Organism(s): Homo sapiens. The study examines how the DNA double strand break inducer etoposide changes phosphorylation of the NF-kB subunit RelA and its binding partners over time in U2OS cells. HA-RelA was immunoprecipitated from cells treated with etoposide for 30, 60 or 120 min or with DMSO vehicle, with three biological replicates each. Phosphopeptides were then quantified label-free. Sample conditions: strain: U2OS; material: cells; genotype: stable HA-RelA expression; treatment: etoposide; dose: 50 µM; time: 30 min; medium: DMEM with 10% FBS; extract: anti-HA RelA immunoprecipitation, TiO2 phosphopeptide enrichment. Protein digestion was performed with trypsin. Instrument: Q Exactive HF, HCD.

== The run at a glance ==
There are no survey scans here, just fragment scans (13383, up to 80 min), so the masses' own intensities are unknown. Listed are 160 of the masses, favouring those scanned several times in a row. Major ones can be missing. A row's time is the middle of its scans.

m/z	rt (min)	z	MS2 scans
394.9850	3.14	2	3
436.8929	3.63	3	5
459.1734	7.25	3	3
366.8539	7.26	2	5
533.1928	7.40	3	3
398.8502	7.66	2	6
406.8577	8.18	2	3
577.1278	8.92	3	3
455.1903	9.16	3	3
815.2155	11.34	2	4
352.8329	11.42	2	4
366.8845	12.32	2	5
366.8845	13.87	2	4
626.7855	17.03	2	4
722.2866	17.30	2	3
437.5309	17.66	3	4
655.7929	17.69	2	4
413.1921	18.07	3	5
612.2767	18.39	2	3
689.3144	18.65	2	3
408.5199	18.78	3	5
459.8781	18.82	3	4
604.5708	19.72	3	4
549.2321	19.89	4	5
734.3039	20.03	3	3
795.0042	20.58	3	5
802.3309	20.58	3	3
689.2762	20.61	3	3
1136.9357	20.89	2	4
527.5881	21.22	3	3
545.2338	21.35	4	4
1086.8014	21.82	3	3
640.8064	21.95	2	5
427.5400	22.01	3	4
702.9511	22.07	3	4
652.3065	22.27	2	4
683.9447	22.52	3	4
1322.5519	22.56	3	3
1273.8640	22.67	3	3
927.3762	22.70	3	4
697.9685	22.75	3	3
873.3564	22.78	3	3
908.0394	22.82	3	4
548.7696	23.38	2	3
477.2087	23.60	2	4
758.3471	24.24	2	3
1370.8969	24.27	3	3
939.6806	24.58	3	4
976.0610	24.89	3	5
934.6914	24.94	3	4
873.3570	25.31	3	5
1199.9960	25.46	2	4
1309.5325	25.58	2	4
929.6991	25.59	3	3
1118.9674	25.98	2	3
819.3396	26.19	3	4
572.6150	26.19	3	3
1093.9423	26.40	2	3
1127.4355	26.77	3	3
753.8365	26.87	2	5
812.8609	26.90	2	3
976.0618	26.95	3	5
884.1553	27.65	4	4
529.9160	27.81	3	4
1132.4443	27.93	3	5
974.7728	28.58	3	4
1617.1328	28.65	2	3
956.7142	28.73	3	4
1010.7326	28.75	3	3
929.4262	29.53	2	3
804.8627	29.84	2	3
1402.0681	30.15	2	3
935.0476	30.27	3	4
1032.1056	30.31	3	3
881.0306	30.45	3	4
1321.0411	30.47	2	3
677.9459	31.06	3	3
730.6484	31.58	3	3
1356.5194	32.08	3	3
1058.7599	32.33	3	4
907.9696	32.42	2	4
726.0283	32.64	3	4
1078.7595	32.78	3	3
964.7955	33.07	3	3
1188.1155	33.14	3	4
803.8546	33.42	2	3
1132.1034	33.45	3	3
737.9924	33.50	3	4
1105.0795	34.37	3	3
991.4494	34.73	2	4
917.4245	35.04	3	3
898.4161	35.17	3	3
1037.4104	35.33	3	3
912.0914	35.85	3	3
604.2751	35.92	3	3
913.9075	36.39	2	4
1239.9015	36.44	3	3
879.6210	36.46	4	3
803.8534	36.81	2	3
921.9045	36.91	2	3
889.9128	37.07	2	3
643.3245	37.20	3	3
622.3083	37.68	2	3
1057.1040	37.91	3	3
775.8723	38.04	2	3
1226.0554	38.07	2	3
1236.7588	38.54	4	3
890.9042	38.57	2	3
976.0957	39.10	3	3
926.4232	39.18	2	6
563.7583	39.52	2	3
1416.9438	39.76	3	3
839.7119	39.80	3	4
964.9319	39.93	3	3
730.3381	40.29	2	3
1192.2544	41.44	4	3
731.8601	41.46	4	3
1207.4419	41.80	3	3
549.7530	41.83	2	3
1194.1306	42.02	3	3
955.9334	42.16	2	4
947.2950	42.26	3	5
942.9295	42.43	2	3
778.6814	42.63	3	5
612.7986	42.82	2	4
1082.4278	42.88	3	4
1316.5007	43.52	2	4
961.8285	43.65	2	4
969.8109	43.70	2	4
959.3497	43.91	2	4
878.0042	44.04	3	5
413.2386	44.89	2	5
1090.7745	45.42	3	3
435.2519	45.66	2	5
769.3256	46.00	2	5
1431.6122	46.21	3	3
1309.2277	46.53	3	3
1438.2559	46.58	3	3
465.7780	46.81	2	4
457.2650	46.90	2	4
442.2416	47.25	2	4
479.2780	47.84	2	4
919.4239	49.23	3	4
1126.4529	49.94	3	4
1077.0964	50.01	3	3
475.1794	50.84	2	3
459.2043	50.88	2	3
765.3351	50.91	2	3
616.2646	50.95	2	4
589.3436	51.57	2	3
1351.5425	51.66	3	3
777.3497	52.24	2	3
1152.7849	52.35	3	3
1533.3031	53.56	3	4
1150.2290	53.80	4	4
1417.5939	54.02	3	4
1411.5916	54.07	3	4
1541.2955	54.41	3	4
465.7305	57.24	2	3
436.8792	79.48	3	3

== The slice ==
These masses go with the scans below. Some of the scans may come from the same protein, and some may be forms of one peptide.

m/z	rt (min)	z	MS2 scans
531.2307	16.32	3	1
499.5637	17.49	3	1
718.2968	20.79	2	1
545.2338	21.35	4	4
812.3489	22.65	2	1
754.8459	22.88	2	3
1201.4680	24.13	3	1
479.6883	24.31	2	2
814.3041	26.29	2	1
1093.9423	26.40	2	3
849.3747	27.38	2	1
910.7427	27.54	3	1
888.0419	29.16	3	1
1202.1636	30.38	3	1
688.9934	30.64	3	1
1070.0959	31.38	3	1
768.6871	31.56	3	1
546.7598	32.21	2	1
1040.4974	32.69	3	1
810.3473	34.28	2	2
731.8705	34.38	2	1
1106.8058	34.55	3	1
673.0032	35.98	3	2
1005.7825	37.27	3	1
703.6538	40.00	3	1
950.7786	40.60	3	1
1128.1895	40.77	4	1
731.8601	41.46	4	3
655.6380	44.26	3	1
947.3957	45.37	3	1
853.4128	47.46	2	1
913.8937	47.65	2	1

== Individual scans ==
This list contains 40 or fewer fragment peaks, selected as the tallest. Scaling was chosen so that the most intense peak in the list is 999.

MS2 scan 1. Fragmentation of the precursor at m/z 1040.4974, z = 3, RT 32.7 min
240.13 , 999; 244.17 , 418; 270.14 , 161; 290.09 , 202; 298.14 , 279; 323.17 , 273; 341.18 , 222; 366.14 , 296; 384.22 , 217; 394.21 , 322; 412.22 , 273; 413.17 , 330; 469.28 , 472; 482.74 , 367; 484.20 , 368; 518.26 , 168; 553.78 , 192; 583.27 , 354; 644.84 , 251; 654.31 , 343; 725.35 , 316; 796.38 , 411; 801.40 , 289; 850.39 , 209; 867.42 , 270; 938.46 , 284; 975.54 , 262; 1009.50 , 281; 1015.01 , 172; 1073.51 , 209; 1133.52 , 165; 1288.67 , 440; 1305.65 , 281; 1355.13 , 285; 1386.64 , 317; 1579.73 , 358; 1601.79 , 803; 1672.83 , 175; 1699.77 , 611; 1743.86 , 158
Peak identities: 244.17 is y2, 469.28 is y4, 1073.51 is y9, 1386.64 is y12, 1699.77 is y15, 850.39 is y15(2+), 270.14 is b3, 341.18 is b4, 412.22 is b5, 975.54 is y9-H3PO4, 1288.67 is y12-H3PO4, 644.84 is y12-H3PO4(2+), 1601.79 is y15-H3PO4, 801.40 is y15-H3PO4(2+), 1672.83 is y16-H3PO4, 1743.86 is y17-H3PO4, 1305.65 is y27-H3PO4(2+), 323.17 is b4-H2O, 394.21 is b5-H2O, 384.22 is a5, 240.13 is int. APA, 298.14 is int. PAE, 413.17 is int. PAED, 484.20 is int. PAEDA, 583.27 is int. PAEDAV
Putative peptide: TAPAAPAEDAVAAAAAAPSEPSEPSRPS[Phospho]PQPK - fair, 75% / TAPAAPAEDAVAAAAAAPSEPSEPS[Phospho]RPSPQPK - speculative, 15%

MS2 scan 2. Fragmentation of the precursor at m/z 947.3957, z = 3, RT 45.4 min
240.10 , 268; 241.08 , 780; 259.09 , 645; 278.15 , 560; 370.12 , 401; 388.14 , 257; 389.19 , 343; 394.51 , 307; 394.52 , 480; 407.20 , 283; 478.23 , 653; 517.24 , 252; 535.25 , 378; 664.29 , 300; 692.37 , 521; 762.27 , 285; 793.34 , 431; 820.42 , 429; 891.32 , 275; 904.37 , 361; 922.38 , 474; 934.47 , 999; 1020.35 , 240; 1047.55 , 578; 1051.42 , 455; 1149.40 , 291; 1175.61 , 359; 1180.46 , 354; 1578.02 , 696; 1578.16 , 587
Peak identities: 278.15 is y2, 407.20 is y3, 478.23 is y4, 692.37 is y6, 820.42 is y7, 934.47 is y8, 1047.55 is y9, 1175.61 is y10, 762.27 is b6, 891.32 is b7, 1020.35 is b8, 1149.40 is b9, 389.19 is y3-H2O, 535.25 is b5-H3PO4, 664.29 is b6-H3PO4, 793.34 is b7-H3PO4, 922.38 is b8-H3PO4, 1051.42 is b9-H3PO4, 1180.46 is b10-H3PO4, 241.08 is int. EE-H2O, 259.09 is int. EE, 370.12 is int. EEE-H2O, 388.14 is int. EEE
Putative peptide: [Gln->pyro-Glu]-QPS[Phospho]KEEEEEEEEEQLNQTLAEMK - firm, 99%

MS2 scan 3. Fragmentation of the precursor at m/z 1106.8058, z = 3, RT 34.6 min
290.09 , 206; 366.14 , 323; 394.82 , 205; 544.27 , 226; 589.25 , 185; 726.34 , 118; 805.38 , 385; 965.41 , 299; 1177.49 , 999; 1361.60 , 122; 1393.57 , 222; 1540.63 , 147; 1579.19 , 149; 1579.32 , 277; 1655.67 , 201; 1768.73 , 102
Peak identities: 805.38 is y8, 965.41 is y9, 1177.49 is y11, 589.25 is y11(2+), 1393.57 is y13, 1540.63 is y14, 1655.67 is y15, 1768.73 is y16, 544.27 is b5, 726.34 is b13-H3PO4(2+)
Putative peptide: KKDGDPDS[Phospho]QEQQLLDFSEPDC[Carbamidomethyl]PSSSANSR at M+1 - good, 90%

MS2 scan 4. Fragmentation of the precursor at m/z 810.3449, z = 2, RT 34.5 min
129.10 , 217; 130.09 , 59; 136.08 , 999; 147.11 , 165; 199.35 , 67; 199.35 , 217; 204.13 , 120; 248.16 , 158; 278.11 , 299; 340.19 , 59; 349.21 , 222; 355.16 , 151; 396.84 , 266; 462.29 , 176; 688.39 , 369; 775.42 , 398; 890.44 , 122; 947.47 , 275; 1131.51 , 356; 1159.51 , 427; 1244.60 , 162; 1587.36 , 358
Peak identities: 147.11 is y1, 248.16 is y2, 349.21 is y3, 462.29 is y4, 688.39 is y6, 775.42 is y7, 890.44 is y8, 947.47 is y9, 278.11 is b3, 129.10 is y1-H2O, 130.09 is y1-NH3, 1131.51 is y11-H3PO4, 1244.60 is y12-H3PO4, 340.19 is int. PEL, 136.08 is imm. Y
Putative peptide: GGYLS[Phospho]DGDSPELTTK - firm, 99%

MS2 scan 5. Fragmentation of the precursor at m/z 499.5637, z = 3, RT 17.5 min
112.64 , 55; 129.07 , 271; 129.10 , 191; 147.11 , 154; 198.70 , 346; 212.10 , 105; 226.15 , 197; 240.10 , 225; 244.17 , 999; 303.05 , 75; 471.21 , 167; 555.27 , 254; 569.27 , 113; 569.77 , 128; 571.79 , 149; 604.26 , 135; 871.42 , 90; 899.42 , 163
Peak identities: 147.11 is y1, 244.17 is y2, 129.10 is y1-H2O, 226.15 is y2-H2O, 571.79 is y11-H3PO4(2+), 240.10 is b2-NH3
Putative peptide: QQSSSSRES[Phospho]PVPK - tentative, 50% / QQSS[Phospho]SSRESPVPK - speculative, 15% / QQS[Phospho]SSSRESPVPK - speculative, 10% / QQSSS[Phospho]SRESPVPK - speculative, 5%

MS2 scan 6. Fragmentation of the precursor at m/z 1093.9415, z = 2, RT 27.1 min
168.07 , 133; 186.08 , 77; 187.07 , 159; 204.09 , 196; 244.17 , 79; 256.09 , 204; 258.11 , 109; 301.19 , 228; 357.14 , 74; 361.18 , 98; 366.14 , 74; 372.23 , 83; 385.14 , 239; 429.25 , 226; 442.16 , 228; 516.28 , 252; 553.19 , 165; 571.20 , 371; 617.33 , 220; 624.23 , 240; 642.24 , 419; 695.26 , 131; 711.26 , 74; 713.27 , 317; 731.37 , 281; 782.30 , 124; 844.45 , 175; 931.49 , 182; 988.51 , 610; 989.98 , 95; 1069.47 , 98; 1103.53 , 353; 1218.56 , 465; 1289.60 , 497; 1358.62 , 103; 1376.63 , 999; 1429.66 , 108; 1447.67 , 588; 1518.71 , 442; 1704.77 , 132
Peak identities: 244.17 is y2, 301.19 is y3, 372.23 is y4, 429.25 is y5, 516.28 is y6, 617.33 is y7, 731.37 is y8, 844.45 is y9, 931.49 is y10, 988.51 is y11, 1103.53 is y12, 1218.56 is y13, 1289.60 is y14, 1376.63 is y15, 1447.67 is y16, 1518.71 is y17, 1704.77 is y19, 1358.62 is y15-H2O, 1429.66 is y16-H2O, 256.09 is b3-H3PO4, 385.14 is b4-H3PO4, 442.16 is b5-H3PO4, 571.20 is b6-H3PO4, 642.24 is b7-H3PO4, 713.27 is b8-H3PO4, 187.07 is int. EG, 258.11 is int. GEA
Putative peptide: S[Phospho]EGEGEAASADDGSLNTSGAGPK - firm, 99%

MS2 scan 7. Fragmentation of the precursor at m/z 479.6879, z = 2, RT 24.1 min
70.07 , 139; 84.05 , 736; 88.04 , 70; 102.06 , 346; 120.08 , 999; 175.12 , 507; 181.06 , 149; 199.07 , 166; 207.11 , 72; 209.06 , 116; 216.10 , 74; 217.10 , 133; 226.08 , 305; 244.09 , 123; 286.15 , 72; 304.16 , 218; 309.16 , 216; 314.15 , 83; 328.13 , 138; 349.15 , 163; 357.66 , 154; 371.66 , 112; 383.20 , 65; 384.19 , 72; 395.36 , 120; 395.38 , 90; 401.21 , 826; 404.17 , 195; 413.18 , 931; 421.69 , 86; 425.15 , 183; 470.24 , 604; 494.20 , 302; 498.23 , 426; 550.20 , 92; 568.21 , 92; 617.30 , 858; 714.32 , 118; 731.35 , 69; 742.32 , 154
Peak identities: 175.12 is y1, 304.16 is y2, 401.21 is y3, 568.21 is y4, 244.09 is b2, 286.15 is y2-H2O, 383.20 is y3-H2O, 384.19 is y3-NH3, 470.24 is y4-H3PO4, 550.20 is y4-H2O, 617.30 is y5-H3PO4, 309.16 is y5-H3PO4(2+), 731.35 is y6-H3PO4, 226.08 is b2-H2O, 102.06 is a1, 216.10 is a2, 70.07 is imm. P, 84.05 is imm. E-H2O, 120.08 is imm. F
Putative peptide: ENFS[Phospho]PER - good, 95%

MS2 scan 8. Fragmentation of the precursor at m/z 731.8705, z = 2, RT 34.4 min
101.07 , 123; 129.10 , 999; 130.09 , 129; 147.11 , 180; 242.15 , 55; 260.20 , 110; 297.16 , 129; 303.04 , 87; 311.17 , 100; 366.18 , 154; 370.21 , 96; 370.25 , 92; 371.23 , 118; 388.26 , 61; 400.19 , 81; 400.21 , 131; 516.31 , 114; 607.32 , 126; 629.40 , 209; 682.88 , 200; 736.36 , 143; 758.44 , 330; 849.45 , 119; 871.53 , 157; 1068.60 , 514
Peak identities: 147.11 is y1, 260.20 is y2, 388.26 is y3, 516.31 is y4, 629.40 is y5, 758.44 is y6, 871.53 is y7, 297.16 is b3, 129.10 is y1-H2O, 130.09 is y1-NH3, 370.25 is y3-H2O, 371.23 is y3-NH3, 1068.60 is y9-H3PO4, 366.18 is b4-H3PO4, 607.32 is b6-H3PO4, 736.36 is b7-H3PO4, 849.45 is b8-H3PO4, 682.88 is p-H3PO4(2+), 242.15 is int. QL, 370.21 is int. LQQ, 101.07 is imm. Q
Putative peptide: [Gln->pyro-Glu]-QGKS[Phospho]QLELQQLK - firm, 99%

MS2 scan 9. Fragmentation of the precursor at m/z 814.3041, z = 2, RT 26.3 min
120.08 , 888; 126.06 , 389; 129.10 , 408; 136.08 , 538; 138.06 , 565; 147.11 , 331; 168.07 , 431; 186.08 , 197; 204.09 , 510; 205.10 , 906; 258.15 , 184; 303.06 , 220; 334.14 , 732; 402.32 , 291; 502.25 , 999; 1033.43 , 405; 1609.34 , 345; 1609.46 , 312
Peak identities: 147.11 is y1, 502.25 is y4, 205.10 is b2, 334.14 is b3, 129.10 is y1-H2O, 258.15 is y2-H2O, 1033.43 is y9-H3PO4, 120.08 is imm. F, 136.08 is imm. Y
Putative peptide: FGEYNSNM[Oxidation]S[Phospho]PEEK - fair, 75% / FGEYNS[Phospho]NM[Oxidation]SPEEK - speculative, 15%

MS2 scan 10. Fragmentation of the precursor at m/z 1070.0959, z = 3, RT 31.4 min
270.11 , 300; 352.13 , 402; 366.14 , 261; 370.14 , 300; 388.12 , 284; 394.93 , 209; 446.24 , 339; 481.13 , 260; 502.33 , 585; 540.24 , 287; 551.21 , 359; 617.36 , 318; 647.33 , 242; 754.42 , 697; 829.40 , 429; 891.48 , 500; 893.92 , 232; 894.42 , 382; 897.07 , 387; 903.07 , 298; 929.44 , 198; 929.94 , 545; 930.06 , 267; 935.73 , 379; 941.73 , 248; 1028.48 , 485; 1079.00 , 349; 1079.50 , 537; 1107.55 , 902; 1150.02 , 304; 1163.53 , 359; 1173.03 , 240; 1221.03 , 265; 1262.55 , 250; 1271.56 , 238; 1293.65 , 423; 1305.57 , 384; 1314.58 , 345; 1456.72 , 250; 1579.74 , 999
Peak identities: 502.33 is y4, 617.36 is y5, 754.42 is y6, 891.48 is y7, 446.24 is y7(2+), 1107.55 is y9, 1293.65 is y11, 647.33 is y11(2+), 1456.72 is y12, 829.40 is y14(2+), 893.92 is y15(2+), 929.44 is y16(2+), 1221.03 is y21(2+), 1028.48 is y18-H3PO4(2+), 1079.00 is y19-H3PO4(2+), 270.11 is b3-H2O, 481.13 is int. PS[Phospho]TD, 894.42 is y15(2+) 13C, 1079.50 is y19-H3PO4(2+) 13C
Putative peptide: GTEPS[Phospho]TDGETS[Phospho]EAESNYSVSEHHDTILR - tentative, 45% / GT[Phospho]EPSTDGETS[Phospho]EAESNYSVSEHHDTILR - speculative, 25% / GTEPST[Phospho]DGETS[Phospho]EAESNYSVSEHHDTILR - speculative, 15%

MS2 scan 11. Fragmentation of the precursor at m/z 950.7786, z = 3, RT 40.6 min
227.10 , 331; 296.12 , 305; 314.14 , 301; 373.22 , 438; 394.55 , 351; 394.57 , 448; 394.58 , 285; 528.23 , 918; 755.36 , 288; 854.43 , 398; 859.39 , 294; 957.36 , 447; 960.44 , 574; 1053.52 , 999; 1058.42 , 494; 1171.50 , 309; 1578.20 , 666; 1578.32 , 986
Peak identities: 373.22 is y3, 957.36 is y8, 1058.42 is y9, 1171.50 is y10, 755.36 is b8, 854.43 is b9, 1053.52 is b11, 859.39 is y8-H3PO4, 960.44 is y9-H3PO4, 227.10 is int. PE, 296.12 is int. PES-H2O, 314.14 is int. PES, 528.23 is int. PESVD
Putative peptide: APSAGLEEVAQPESVDVITSQSDS[Phospho]PTR - tentative, 60% / APSAGLEEVAQPESVDVITSQS[Phospho]DSPTR - speculative, 25%

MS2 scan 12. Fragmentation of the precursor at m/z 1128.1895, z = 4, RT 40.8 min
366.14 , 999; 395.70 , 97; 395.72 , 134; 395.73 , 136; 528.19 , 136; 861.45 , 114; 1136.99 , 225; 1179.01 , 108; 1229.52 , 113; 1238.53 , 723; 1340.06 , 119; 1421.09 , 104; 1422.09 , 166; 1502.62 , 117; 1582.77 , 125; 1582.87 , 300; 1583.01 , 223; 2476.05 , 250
Peak identities: nothing assigned
Putative peptide: no reliable match

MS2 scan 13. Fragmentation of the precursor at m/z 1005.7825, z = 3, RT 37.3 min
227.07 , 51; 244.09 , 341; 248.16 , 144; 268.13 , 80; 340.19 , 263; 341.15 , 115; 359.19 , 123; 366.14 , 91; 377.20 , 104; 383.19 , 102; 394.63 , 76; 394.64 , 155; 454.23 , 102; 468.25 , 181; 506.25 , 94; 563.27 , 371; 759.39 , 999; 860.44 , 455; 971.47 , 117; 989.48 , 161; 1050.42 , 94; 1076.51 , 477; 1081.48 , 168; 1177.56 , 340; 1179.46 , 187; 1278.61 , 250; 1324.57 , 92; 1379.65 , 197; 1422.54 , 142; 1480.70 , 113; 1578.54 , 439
Peak identities: 248.16 is y2, 377.20 is y3, 506.25 is y4, 563.27 is y5, 759.39 is y7, 860.44 is y8, 989.48 is y9, 1076.51 is y10, 1177.56 is y11, 1278.61 is y12, 1379.65 is y13, 1480.70 is y14, 244.09 is b2, 341.15 is b3, 454.23 is b4, 1422.54 is b12, 359.19 is y3-H2O, 971.47 is y9-H2O, 227.07 is b2-NH3, 1324.57 is b12-H3PO4, 340.19 is int. PLE, 383.19 is int. PVGE, 468.25 is int. QPLE
Putative peptide: DQPLEQS[Phospho]NSDVEITTTTSETPVGEETK - tentative, 55% / DQPLEQSNS[Phospho]DVEITTTTSETPVGEETK - tentative, 45%

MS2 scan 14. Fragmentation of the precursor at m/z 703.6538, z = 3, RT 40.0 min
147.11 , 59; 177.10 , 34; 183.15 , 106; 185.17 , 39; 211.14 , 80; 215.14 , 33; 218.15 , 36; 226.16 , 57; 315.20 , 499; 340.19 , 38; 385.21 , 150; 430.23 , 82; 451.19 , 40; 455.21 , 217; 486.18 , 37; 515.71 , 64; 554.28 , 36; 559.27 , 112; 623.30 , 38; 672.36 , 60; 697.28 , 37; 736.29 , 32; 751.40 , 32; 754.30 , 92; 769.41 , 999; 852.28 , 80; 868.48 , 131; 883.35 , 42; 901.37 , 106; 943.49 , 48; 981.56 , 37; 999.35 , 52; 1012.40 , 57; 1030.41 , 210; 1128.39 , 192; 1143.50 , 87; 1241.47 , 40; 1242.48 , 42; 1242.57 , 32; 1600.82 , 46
Peak identities: 147.11 is y1, 218.15 is y2, 315.20 is y3, 430.23 is y4, 559.27 is y5, 672.36 is y6, 769.41 is y7, 385.21 is y7(2+), 868.48 is y8, 981.56 is y9, 852.28 is b8, 999.35 is b9, 1128.39 is b10, 1241.47 is b11, 751.40 is y7-H2O, 697.28 is b7-H3PO4, 754.30 is b8-H3PO4, 901.37 is b9-H3PO4, 451.19 is b9-H3PO4(2+), 1030.41 is b10-H3PO4, 515.71 is b10-H3PO4(2+), 1143.50 is b11-H3PO4, 1242.57 is b12-H3PO4, 183.15 is int. PI-CO, 211.14 is int. PI, 226.16 is int. PK, 340.19 is int. PIE, 455.21 is int. PIED, 623.30 is int. PIEDPA, 1242.48 is b11 13C
Putative peptide: GPKS[Phospho]DDDGFEIVPIEDPAK - firm, 99%

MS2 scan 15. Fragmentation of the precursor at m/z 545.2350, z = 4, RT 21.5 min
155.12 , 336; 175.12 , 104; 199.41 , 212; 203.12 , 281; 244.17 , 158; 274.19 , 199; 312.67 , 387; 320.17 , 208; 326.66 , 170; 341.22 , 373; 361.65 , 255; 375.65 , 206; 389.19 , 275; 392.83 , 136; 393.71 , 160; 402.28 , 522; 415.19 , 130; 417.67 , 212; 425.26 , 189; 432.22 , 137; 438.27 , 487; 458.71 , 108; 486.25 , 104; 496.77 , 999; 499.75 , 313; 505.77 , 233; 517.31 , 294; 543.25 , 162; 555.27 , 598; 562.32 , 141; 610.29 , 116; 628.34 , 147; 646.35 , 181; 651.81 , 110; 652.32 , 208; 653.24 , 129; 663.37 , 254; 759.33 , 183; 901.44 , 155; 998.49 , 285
Peak identities: nothing assigned
Putative peptide: unknown

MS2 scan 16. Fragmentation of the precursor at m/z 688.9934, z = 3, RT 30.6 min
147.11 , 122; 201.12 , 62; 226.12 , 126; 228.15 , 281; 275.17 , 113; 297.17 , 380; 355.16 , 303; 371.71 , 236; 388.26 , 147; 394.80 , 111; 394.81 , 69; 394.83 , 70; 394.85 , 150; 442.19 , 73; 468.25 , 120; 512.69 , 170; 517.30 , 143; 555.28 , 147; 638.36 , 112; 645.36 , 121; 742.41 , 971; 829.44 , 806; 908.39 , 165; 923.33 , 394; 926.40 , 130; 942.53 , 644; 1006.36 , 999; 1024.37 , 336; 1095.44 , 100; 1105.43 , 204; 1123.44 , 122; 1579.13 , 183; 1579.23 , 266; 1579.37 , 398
Peak identities: 147.11 is y1, 275.17 is y2, 388.26 is y3, 517.30 is y4, 645.36 is y5, 742.41 is y6, 371.71 is y6(2+), 829.44 is y7, 942.53 is y8, 228.15 is b2, 923.33 is b8, 1024.37 is b9, 512.69 is b9(2+), 1123.44 is b10, 297.17 is b3-H3PO4, 926.40 is b9-H3PO4, 1006.36 is b9-H2O, 1105.43 is b10-H2O, 1095.44 is a10, 201.12 is int. TV, 226.12 is int. PQ, 355.16 is int. PQE, 442.19 is int. SPQE, 468.25 is int. PQEL
Putative peptide: RAS[Phospho]PNSDDTVLSPQELQK - good, 90% / RASPNS[Phospho]DDTVLSPQELQK - speculative, 5%

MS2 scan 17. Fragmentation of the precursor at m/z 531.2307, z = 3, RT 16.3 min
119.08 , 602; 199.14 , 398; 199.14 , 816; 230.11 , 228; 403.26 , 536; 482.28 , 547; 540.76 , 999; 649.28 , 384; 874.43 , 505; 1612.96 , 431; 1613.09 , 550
Peak identities: 649.28 is y5, 874.43 is y7, 230.11 is b2, 540.76 is y9-H3PO4(2+)
Putative peptide: TQSPHS[Phospho]PKEESER - fair, 70% / TQS[Phospho]PHSPKEESER - speculative, 5%

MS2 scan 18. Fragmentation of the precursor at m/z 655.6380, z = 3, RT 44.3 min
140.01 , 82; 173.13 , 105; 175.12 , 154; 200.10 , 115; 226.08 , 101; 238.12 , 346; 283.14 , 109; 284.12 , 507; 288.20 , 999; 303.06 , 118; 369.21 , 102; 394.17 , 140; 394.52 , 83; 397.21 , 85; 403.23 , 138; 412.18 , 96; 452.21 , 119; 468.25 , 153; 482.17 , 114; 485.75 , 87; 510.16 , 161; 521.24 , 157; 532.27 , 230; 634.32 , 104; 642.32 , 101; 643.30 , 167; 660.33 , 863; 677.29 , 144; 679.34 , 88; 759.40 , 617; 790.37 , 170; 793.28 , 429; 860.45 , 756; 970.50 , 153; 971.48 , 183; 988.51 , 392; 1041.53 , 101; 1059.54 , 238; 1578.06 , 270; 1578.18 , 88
Peak identities: 175.12 is y1, 288.20 is y2, 403.23 is y3, 532.27 is y4, 660.33 is y5, 759.40 is y6, 860.45 is y7, 988.51 is y8, 1059.54 is y9, 510.16 is b5, 793.28 is b8, 642.32 is y5-H2O, 643.30 is y5-NH3, 970.50 is y8-H2O, 971.48 is y8-NH3, 485.75 is y8-H2O(2+), 1041.53 is y9-H2O, 412.18 is b5-H3PO4, 482.17 is a5, 200.10 is int. AQ, 284.12 is int. PAD, 397.21 is int. PADI, 452.21 is int. PAPAD, 468.25 is int. PADIA
Putative peptide: SSS[Phospho]PAPADIAQTVQEDLR - fair, 65% / SS[Phospho]SPAPADIAQTVQEDLR - speculative, 25% / S[Phospho]SSPAPADIAQTVQEDLR - speculative, 10%

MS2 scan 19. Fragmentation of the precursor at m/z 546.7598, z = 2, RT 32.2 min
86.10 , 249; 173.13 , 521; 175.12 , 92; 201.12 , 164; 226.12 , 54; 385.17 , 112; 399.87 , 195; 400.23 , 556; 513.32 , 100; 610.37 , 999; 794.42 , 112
Peak identities: 175.12 is y1, 400.23 is y3, 513.32 is y4, 610.37 is y5, 201.12 is b2, 794.42 is y7-H3PO4, 385.17 is b4-H3PO4, 173.13 is a2, 226.12 is int. PQ, 86.10 is imm. L/I
Putative peptide: SLS[Phospho]DPIPQR - firm, 98%

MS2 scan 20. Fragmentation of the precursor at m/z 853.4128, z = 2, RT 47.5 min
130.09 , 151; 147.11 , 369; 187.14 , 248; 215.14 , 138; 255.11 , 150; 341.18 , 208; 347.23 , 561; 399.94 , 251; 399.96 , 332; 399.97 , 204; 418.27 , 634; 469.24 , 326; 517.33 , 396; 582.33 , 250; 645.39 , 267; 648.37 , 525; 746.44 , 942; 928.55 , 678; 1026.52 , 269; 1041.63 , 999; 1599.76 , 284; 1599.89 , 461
Peak identities: 147.11 is y1, 347.23 is y3, 418.27 is y4, 517.33 is y5, 645.39 is y6, 746.44 is y7, 1026.52 is y9, 215.14 is b2, 130.09 is y1-NH3, 928.55 is y9-H3PO4, 1041.63 is y10-H3PO4, 341.18 is b4-H3PO4, 469.24 is b5-H3PO4, 582.33 is b6-H3PO4, 187.14 is a2
Putative peptide: LTGS[Phospho]QLS[Phospho]ITQVASIK - good, 95%

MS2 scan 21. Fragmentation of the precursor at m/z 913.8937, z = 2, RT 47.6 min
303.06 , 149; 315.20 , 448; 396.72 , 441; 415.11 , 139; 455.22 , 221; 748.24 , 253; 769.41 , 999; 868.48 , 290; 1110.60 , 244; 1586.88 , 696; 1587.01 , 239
Against scan 14, the neutral mass is about 282.17 Da lighter. Recurring here: scan 14's y3, y7 and y8.
Peak identities: 315.20 is y3, 769.41 is y7, 868.48 is y8, 1110.60 is y10, 415.11 is b4-H3PO4, 748.24 is b7-H3PO4, 455.22 is int. PIED
Putative peptide: S[Phospho]DDDGFEIVPIEDPAK - good, 90%

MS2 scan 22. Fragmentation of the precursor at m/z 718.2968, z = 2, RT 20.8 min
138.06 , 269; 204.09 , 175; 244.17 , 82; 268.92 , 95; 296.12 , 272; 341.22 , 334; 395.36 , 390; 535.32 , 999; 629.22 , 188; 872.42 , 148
Peak identities: 244.17 is y2, 341.22 is y3, 535.32 is y5
Putative peptide: SSS[Phospho]PEAM[Oxidation]DPPPPK - fair, 65% / SS[Phospho]SPEAM[Oxidation]DPPPPK - speculative, 15% / S[Phospho]SSPEAM[Oxidation]DPPPPK - speculative, 10%

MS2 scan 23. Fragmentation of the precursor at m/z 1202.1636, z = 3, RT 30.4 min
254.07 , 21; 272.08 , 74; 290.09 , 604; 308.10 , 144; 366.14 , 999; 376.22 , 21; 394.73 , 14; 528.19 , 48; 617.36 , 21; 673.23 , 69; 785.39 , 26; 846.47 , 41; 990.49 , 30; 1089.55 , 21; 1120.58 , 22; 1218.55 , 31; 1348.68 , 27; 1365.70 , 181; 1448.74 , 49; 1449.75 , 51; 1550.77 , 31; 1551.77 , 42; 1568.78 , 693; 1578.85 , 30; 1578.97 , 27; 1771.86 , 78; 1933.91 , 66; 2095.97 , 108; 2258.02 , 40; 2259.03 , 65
Peak identities: nothing assigned
Putative peptide: unidentified

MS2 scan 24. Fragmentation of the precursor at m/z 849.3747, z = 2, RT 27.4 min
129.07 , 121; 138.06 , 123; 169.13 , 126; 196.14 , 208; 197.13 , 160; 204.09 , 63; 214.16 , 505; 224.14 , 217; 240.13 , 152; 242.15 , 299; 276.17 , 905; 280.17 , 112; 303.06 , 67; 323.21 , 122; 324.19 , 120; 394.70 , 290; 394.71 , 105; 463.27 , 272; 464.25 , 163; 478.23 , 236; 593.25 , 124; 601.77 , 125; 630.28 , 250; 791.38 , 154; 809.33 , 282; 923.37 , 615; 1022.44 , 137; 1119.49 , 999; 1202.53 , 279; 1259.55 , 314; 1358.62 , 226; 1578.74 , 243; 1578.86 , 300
Peak identities: 276.17 is y2, 478.23 is y4, 593.25 is y5, 809.33 is y7, 923.37 is y8, 1022.44 is y9, 1119.49 is y10, 242.15 is b2, 601.77 is y11-H3PO4(2+), 1259.55 is y12-H3PO4, 630.28 is y12-H3PO4(2+), 1358.62 is y13-H3PO4, 224.14 is b2-H2O, 323.21 is b3-H2O, 324.19 is b3-NH3, 214.16 is a2, 169.13 is int. PV-CO, 197.13 is int. PV
Putative peptide: QIVGT[Phospho]PVNSEDSDTR - firm, 99%

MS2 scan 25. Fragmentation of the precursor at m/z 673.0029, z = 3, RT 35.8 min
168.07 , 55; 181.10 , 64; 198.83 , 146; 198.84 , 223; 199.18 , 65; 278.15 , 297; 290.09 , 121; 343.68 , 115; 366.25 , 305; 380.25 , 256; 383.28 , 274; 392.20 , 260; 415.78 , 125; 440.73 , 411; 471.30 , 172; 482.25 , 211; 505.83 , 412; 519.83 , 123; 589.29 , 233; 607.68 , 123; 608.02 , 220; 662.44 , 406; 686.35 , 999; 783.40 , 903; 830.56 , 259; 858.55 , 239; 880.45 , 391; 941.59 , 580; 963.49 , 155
Peak identities: 589.29 is y6, 686.35 is y7, 343.68 is y7(2+), 783.40 is y8, 392.20 is y8(2+), 880.45 is y9, 440.73 is y9(2+), 383.28 is b3, 963.49 is y10-H3PO4, 482.25 is y10-H3PO4(2+), 366.25 is b3-NH3, 662.44 is b6-H3PO4, 380.25 is b7-H3PO4(2+), 858.55 is b8-H3PO4, 199.18 is a2
Putative peptide: LLRPLS[Phospho]PVT[Phospho]PPPPNSGSK - good, 90%

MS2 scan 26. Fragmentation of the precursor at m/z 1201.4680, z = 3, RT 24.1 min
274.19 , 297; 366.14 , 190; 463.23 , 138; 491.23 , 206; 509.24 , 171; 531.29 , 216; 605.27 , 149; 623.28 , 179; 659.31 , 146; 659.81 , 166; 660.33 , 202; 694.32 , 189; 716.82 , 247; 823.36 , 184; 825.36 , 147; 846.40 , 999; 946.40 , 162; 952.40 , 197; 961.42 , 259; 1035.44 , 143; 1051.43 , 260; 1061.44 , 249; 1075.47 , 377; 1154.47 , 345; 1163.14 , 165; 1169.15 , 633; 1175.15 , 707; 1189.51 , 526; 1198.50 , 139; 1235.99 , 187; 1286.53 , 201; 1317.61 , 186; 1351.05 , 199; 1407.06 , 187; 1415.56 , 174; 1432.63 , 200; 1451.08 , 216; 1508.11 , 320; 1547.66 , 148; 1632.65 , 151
Peak identities: 274.19 is y2, 531.29 is y4, 660.33 is y5, 846.40 is y7, 961.42 is y8, 1075.47 is y9, 1189.51 is y10, 1317.61 is y11, 659.31 is y11(2+), 1432.63 is y12, 716.82 is y12(2+), 1547.66 is y13, 946.40 is y16(2+), 509.24 is b4, 623.28 is b5, 694.32 is b6, 823.36 is b7, 952.40 is b8, 491.23 is b4-H2O, 605.27 is b5-H2O, 1035.44 is b9-H3PO4, 1198.50 is b10-H3PO4, 659.81 is y11(2+) 13C
Putative peptide: ELEHNAEET[Phospho]YGENDENTDDKNNDGEEQEVR - good, 90% / ELEHNAEETYGENDENT[Phospho]DDKNNDGEEQEVR - speculative, 5% / ELEHNAEETY[Phospho]GENDENTDDKNNDGEEQEVR - speculative, 5%

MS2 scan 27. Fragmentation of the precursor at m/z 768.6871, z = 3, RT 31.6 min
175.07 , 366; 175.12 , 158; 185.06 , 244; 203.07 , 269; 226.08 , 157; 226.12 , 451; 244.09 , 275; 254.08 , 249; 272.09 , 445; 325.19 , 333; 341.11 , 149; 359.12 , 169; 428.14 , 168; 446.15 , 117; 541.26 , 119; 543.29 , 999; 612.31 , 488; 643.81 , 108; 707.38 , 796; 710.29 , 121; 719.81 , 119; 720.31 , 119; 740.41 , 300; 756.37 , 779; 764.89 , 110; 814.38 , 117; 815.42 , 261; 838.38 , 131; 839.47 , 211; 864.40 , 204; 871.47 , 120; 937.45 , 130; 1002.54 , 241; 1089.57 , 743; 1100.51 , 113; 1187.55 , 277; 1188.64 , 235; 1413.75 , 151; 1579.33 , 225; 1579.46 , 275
Peak identities: 175.12 is y1, 543.29 is y5, 710.29 is y6, 838.38 is y7, 937.45 is y8, 1100.51 is y9, 1187.55 is y10, 643.81 is y11(2+), 756.37 is y13(2+), 864.40 is y15(2+), 203.07 is b2, 612.31 is y6-H3PO4, 740.41 is y7-H3PO4, 839.47 is y8-H3PO4, 1002.54 is y9-H3PO4, 1089.57 is y10-H3PO4, 1188.64 is y11-H3PO4, 1413.75 is y13-H3PO4, 707.38 is y13-H3PO4(2+), 764.89 is y14-H3PO4(2+), 815.42 is y15-H3PO4(2+), 185.06 is b2-H2O, 272.09 is b3-H2O, 359.12 is b4-H2O, 446.15 is b5-H2O, 175.07 is a2, 226.12 is int. PQ, 325.19 is int. PQV
Putative peptide: DSSSSLTDPQVSYVKS[Phospho]PAAER - firm, 99%

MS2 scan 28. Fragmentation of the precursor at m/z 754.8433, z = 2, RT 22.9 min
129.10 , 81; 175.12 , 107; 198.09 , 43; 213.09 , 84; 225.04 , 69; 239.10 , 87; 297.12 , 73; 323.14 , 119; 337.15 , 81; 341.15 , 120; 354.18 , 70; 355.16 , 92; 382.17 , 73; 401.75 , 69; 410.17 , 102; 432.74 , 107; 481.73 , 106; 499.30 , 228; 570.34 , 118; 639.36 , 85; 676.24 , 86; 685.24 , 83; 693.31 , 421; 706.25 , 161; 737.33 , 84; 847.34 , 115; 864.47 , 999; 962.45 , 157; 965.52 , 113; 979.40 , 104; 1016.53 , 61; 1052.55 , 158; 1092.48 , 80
Peak identities: 175.12 is y1, 499.30 is y4, 570.34 is y5, 737.33 is y6, 962.45 is y8, 481.73 is y8(2+), 639.36 is y6-H3PO4, 864.47 is y8-H3PO4, 432.74 is y8-H3PO4(2+), 965.52 is y9-H3PO4, 1052.55 is y10-H3PO4, 213.09 is b2-H2O, 341.15 is b3-H2O
Putative peptide: ETQSTPQS[Phospho]APQVR - firm, 99%

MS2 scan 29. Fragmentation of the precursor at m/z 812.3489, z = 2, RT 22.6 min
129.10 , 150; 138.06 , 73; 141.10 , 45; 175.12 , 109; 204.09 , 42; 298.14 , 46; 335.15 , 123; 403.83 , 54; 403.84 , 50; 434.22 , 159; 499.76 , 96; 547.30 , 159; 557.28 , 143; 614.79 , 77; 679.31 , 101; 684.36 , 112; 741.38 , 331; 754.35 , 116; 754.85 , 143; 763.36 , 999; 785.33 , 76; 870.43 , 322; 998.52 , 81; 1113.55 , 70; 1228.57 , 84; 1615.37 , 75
Peak identities: 175.12 is y1, 335.15 is y2, 434.22 is y3, 547.30 is y4, 684.36 is y5, 741.38 is y6, 870.43 is y7, 998.52 is y8, 499.76 is y8(2+), 1113.55 is y9, 557.28 is y9(2+), 1228.57 is y10, 614.79 is y10(2+), 679.31 is y11(2+), 298.14 is b3-H3PO4, 785.33 is b7-H3PO4, 763.36 is p-H3PO4(2+)
Putative peptide: S[Phospho]VEDDKEGHLVC[Carbamidomethyl]R - firm, 99%

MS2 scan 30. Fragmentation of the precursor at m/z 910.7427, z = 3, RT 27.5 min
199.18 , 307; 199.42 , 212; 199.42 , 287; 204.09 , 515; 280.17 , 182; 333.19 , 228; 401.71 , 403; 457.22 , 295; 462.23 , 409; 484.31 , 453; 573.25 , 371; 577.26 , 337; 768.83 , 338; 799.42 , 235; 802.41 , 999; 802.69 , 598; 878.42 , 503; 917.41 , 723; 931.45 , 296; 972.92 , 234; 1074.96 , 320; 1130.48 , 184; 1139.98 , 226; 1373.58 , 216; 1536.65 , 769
Peak identities: 333.19 is y3, 462.23 is y4, 577.26 is y5, 802.41 is y7, 401.71 is y7(2+), 931.45 is y8, 484.31 is b4, 799.42 is b7, 457.22 is y8-H2O(2+), 1373.58 is y12-H3PO4, 1536.65 is y13-H3PO4, 768.83 is y13-H3PO4(2+), 917.41 is y16-H3PO4(2+), 1074.96 is y19-H3PO4(2+), 199.18 is a2
Putative peptide: LLKEGEEPTVYS[Phospho]DEEEPKDESAR - good, 90%

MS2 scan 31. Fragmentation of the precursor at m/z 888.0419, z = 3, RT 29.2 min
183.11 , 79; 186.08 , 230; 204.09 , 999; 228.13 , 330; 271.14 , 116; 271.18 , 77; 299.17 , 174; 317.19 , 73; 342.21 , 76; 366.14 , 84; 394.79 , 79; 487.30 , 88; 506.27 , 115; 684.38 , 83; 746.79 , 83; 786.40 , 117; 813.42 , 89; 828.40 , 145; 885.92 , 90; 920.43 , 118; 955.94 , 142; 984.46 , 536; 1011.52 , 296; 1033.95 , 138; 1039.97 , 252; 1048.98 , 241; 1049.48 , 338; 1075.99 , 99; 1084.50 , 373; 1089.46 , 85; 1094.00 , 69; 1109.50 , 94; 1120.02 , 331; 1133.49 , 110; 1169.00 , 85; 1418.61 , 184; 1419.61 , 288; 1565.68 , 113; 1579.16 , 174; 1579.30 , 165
Peak identities: 317.19 is y3, 487.30 is y5, 1109.50 is y10, 228.13 is b3, 299.17 is b4, 684.38 is y7-H3PO4, 813.42 is y8-H3PO4, 1011.52 is y10-H3PO4, 506.27 is y10-H3PO4(2+), 828.40 is y15-H3PO4(2+), 885.92 is y16-H3PO4(2+), 1133.49 is y21-H3PO4(2+), 1169.00 is y22-H3PO4(2+), 271.18 is a4
Putative peptide: GAVAAEGAS[Phospho]DTEREEPTES[Phospho]QGLAAR - good, 90%

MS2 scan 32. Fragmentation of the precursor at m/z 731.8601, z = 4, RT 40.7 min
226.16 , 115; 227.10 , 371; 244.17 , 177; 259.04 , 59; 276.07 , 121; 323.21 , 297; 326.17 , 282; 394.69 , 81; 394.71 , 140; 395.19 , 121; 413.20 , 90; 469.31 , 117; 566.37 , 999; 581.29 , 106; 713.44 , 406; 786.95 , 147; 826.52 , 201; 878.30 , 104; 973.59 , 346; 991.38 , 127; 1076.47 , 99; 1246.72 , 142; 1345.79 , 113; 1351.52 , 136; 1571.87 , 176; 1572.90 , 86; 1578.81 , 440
Peak identities: 244.17 is y2, 469.31 is y4, 566.37 is y5, 713.44 is y6, 826.52 is y7, 973.59 is y8, 226.16 is y2-H2O, 227.10 is int. PE, 323.21 is int. PPK, 395.19 is int. PAPE
Putative peptide: T[Phospho]HTC[Carbamidomethyl]PPC[Carbamidomethyl]PAPELLGGPSVFLFPPKPK - speculative, 30% / THTC[Carbamidomethyl]PPC[Carbamidomethyl]PAPELLGGPS[Phospho]VFLFPPKPK - speculative, 15% / THT[Phospho]C[Carbamidomethyl]PPC[Carbamidomethyl]PAPELLGGPSVFLFPPKPK - speculative, 15%

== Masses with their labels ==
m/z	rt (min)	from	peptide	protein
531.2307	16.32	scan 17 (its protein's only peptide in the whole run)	TQSPHS[Phospho]PKEESER (uncertain)	ARHGAP21, if the peptide is right (rests on one peptide)
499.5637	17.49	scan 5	QQSSSSRES[Phospho]PVPK (uncertain)	RASAL2, if the peptide is right
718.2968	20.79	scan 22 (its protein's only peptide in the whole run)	SSS[Phospho]PEAM[Oxidation]DPPPPK (site uncertain)	ZNF580 (rests on one peptide)
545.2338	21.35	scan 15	unknown	-
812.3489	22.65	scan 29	S[Phospho]VEDDKEGHLVC[Carbamidomethyl]R	CLK3
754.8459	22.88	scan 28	ETQSTPQS[Phospho]APQVR	RASAL2
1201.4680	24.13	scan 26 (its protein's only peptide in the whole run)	ELEHNAEET[Phospho]YGENDENTDDKNNDGEEQEVR (site uncertain)	GOLIM4 (rests on one peptide)
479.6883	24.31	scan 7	ENFS[Phospho]PER	RBBP6
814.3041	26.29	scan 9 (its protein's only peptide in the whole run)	FGEYNSNM[Oxidation]S[Phospho]PEEK (site uncertain)	NOP14 (rests on one peptide)
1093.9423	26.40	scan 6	S[Phospho]EGEGEAASADDGSLNTSGAGPK	BABAM1
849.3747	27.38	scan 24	QIVGT[Phospho]PVNSEDSDTR	DNTTIP2
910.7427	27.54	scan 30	LLKEGEEPTVYS[Phospho]DEEEPKDESAR	PGRMC1
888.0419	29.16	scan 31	GAVAAEGAS[Phospho]DTEREEPTES[Phospho]QGLAAR	PHRF1
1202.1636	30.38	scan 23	unknown	-
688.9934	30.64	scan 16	RAS[Phospho]PNSDDTVLSPQELQK (site uncertain)	ARMCX3
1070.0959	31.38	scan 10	GTEPS[Phospho]TDGETS[Phospho]EAESNYSVSEHHDTILR (site uncertain)	DNTTIP2
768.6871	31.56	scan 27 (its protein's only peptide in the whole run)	DSSSSLTDPQVSYVKS[Phospho]PAAER	FARP2 (rests on one peptide)
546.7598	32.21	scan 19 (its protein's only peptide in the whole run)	SLS[Phospho]DPIPQR	ARHGEF17 (rests on one peptide)
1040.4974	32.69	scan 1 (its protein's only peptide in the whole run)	TAPAAPAEDAVAAAAAAPSEPSEPSRPS[Phospho]PQPK (site uncertain)	PHLDA2 (rests on one peptide)
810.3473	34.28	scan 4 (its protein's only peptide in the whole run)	GGYLS[Phospho]DGDSPELTTK	SYDE2 (rests on one peptide)
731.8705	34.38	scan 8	[Gln->pyro-Glu]-QGKS[Phospho]QLELQQLK	BCAR1
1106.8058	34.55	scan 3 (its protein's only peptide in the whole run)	KKDGDPDS[Phospho]QEQQLLDFSEPDC[Carbamidomethyl]PSSSANSR at M+1	E2F7 (rests on one peptide)
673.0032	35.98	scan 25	LLRPLS[Phospho]PVT[Phospho]PPPPNSGSK	SETD5
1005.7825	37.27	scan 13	DQPLEQS[Phospho]NSDVEITTTTSETPVGEETK (site uncertain)	SETD5
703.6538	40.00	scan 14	GPKS[Phospho]DDDGFEIVPIEDPAK	FTSJ3
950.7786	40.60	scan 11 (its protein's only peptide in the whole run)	APSAGLEEVAQPESVDVITSQSDS[Phospho]PTR (site uncertain)	NHS (rests on one peptide)
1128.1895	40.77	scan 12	unknown	-
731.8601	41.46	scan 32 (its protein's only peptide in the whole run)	T[Phospho]HTC[Carbamidomethyl]PPC[Carbamidomethyl]PAPELLGGPSVFLFPPKPK (only a guess)	Immunoglobulin gamma-1 heavy chain (P0DOX5) (or a close relative), if the peptide is right (rests on one peptide)
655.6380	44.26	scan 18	SSS[Phospho]PAPADIAQTVQEDLR (site uncertain)	G3BP1
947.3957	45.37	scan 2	[Gln->pyro-Glu]-QPS[Phospho]KEEEEEEEEEQLNQTLAEMK	FTSJ3
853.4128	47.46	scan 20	LTGS[Phospho]QLS[Phospho]ITQVASIK	RASAL2
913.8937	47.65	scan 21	S[Phospho]DDDGFEIVPIEDPAK	FTSJ3

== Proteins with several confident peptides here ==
- Scans 2, 14 and 21: 3 peptides of pre-rRNA 2'-O-ribose RNA methyltransferase FTSJ3 (FTSJ3, Q8IY81). These scans cover residues 354-376 and 641-659 of its 847 residues.
- Scans 10 and 24: 2 peptides of Deoxynucleotidyltransferase terminal-interacting protein 2 (DNTTIP2, Q5QJE6). These scans cover residues 78-105 and 228-242 of its 756 residues.
- Scans 13 and 25: 2 peptides of Histone-lysine N-methyltransferase SETD5 (SETD5, Q9C0A6). These scans cover residues 533-559 and 847-864 of its 1442 residues.
- Scans 20 and 28: 2 peptides of Ras GTPase-activating protein nGAP (RASAL2, Q9UJF2). These scans cover residues 733-747 and 751-763 of its 1139 residues. Scan 5 may belong here too.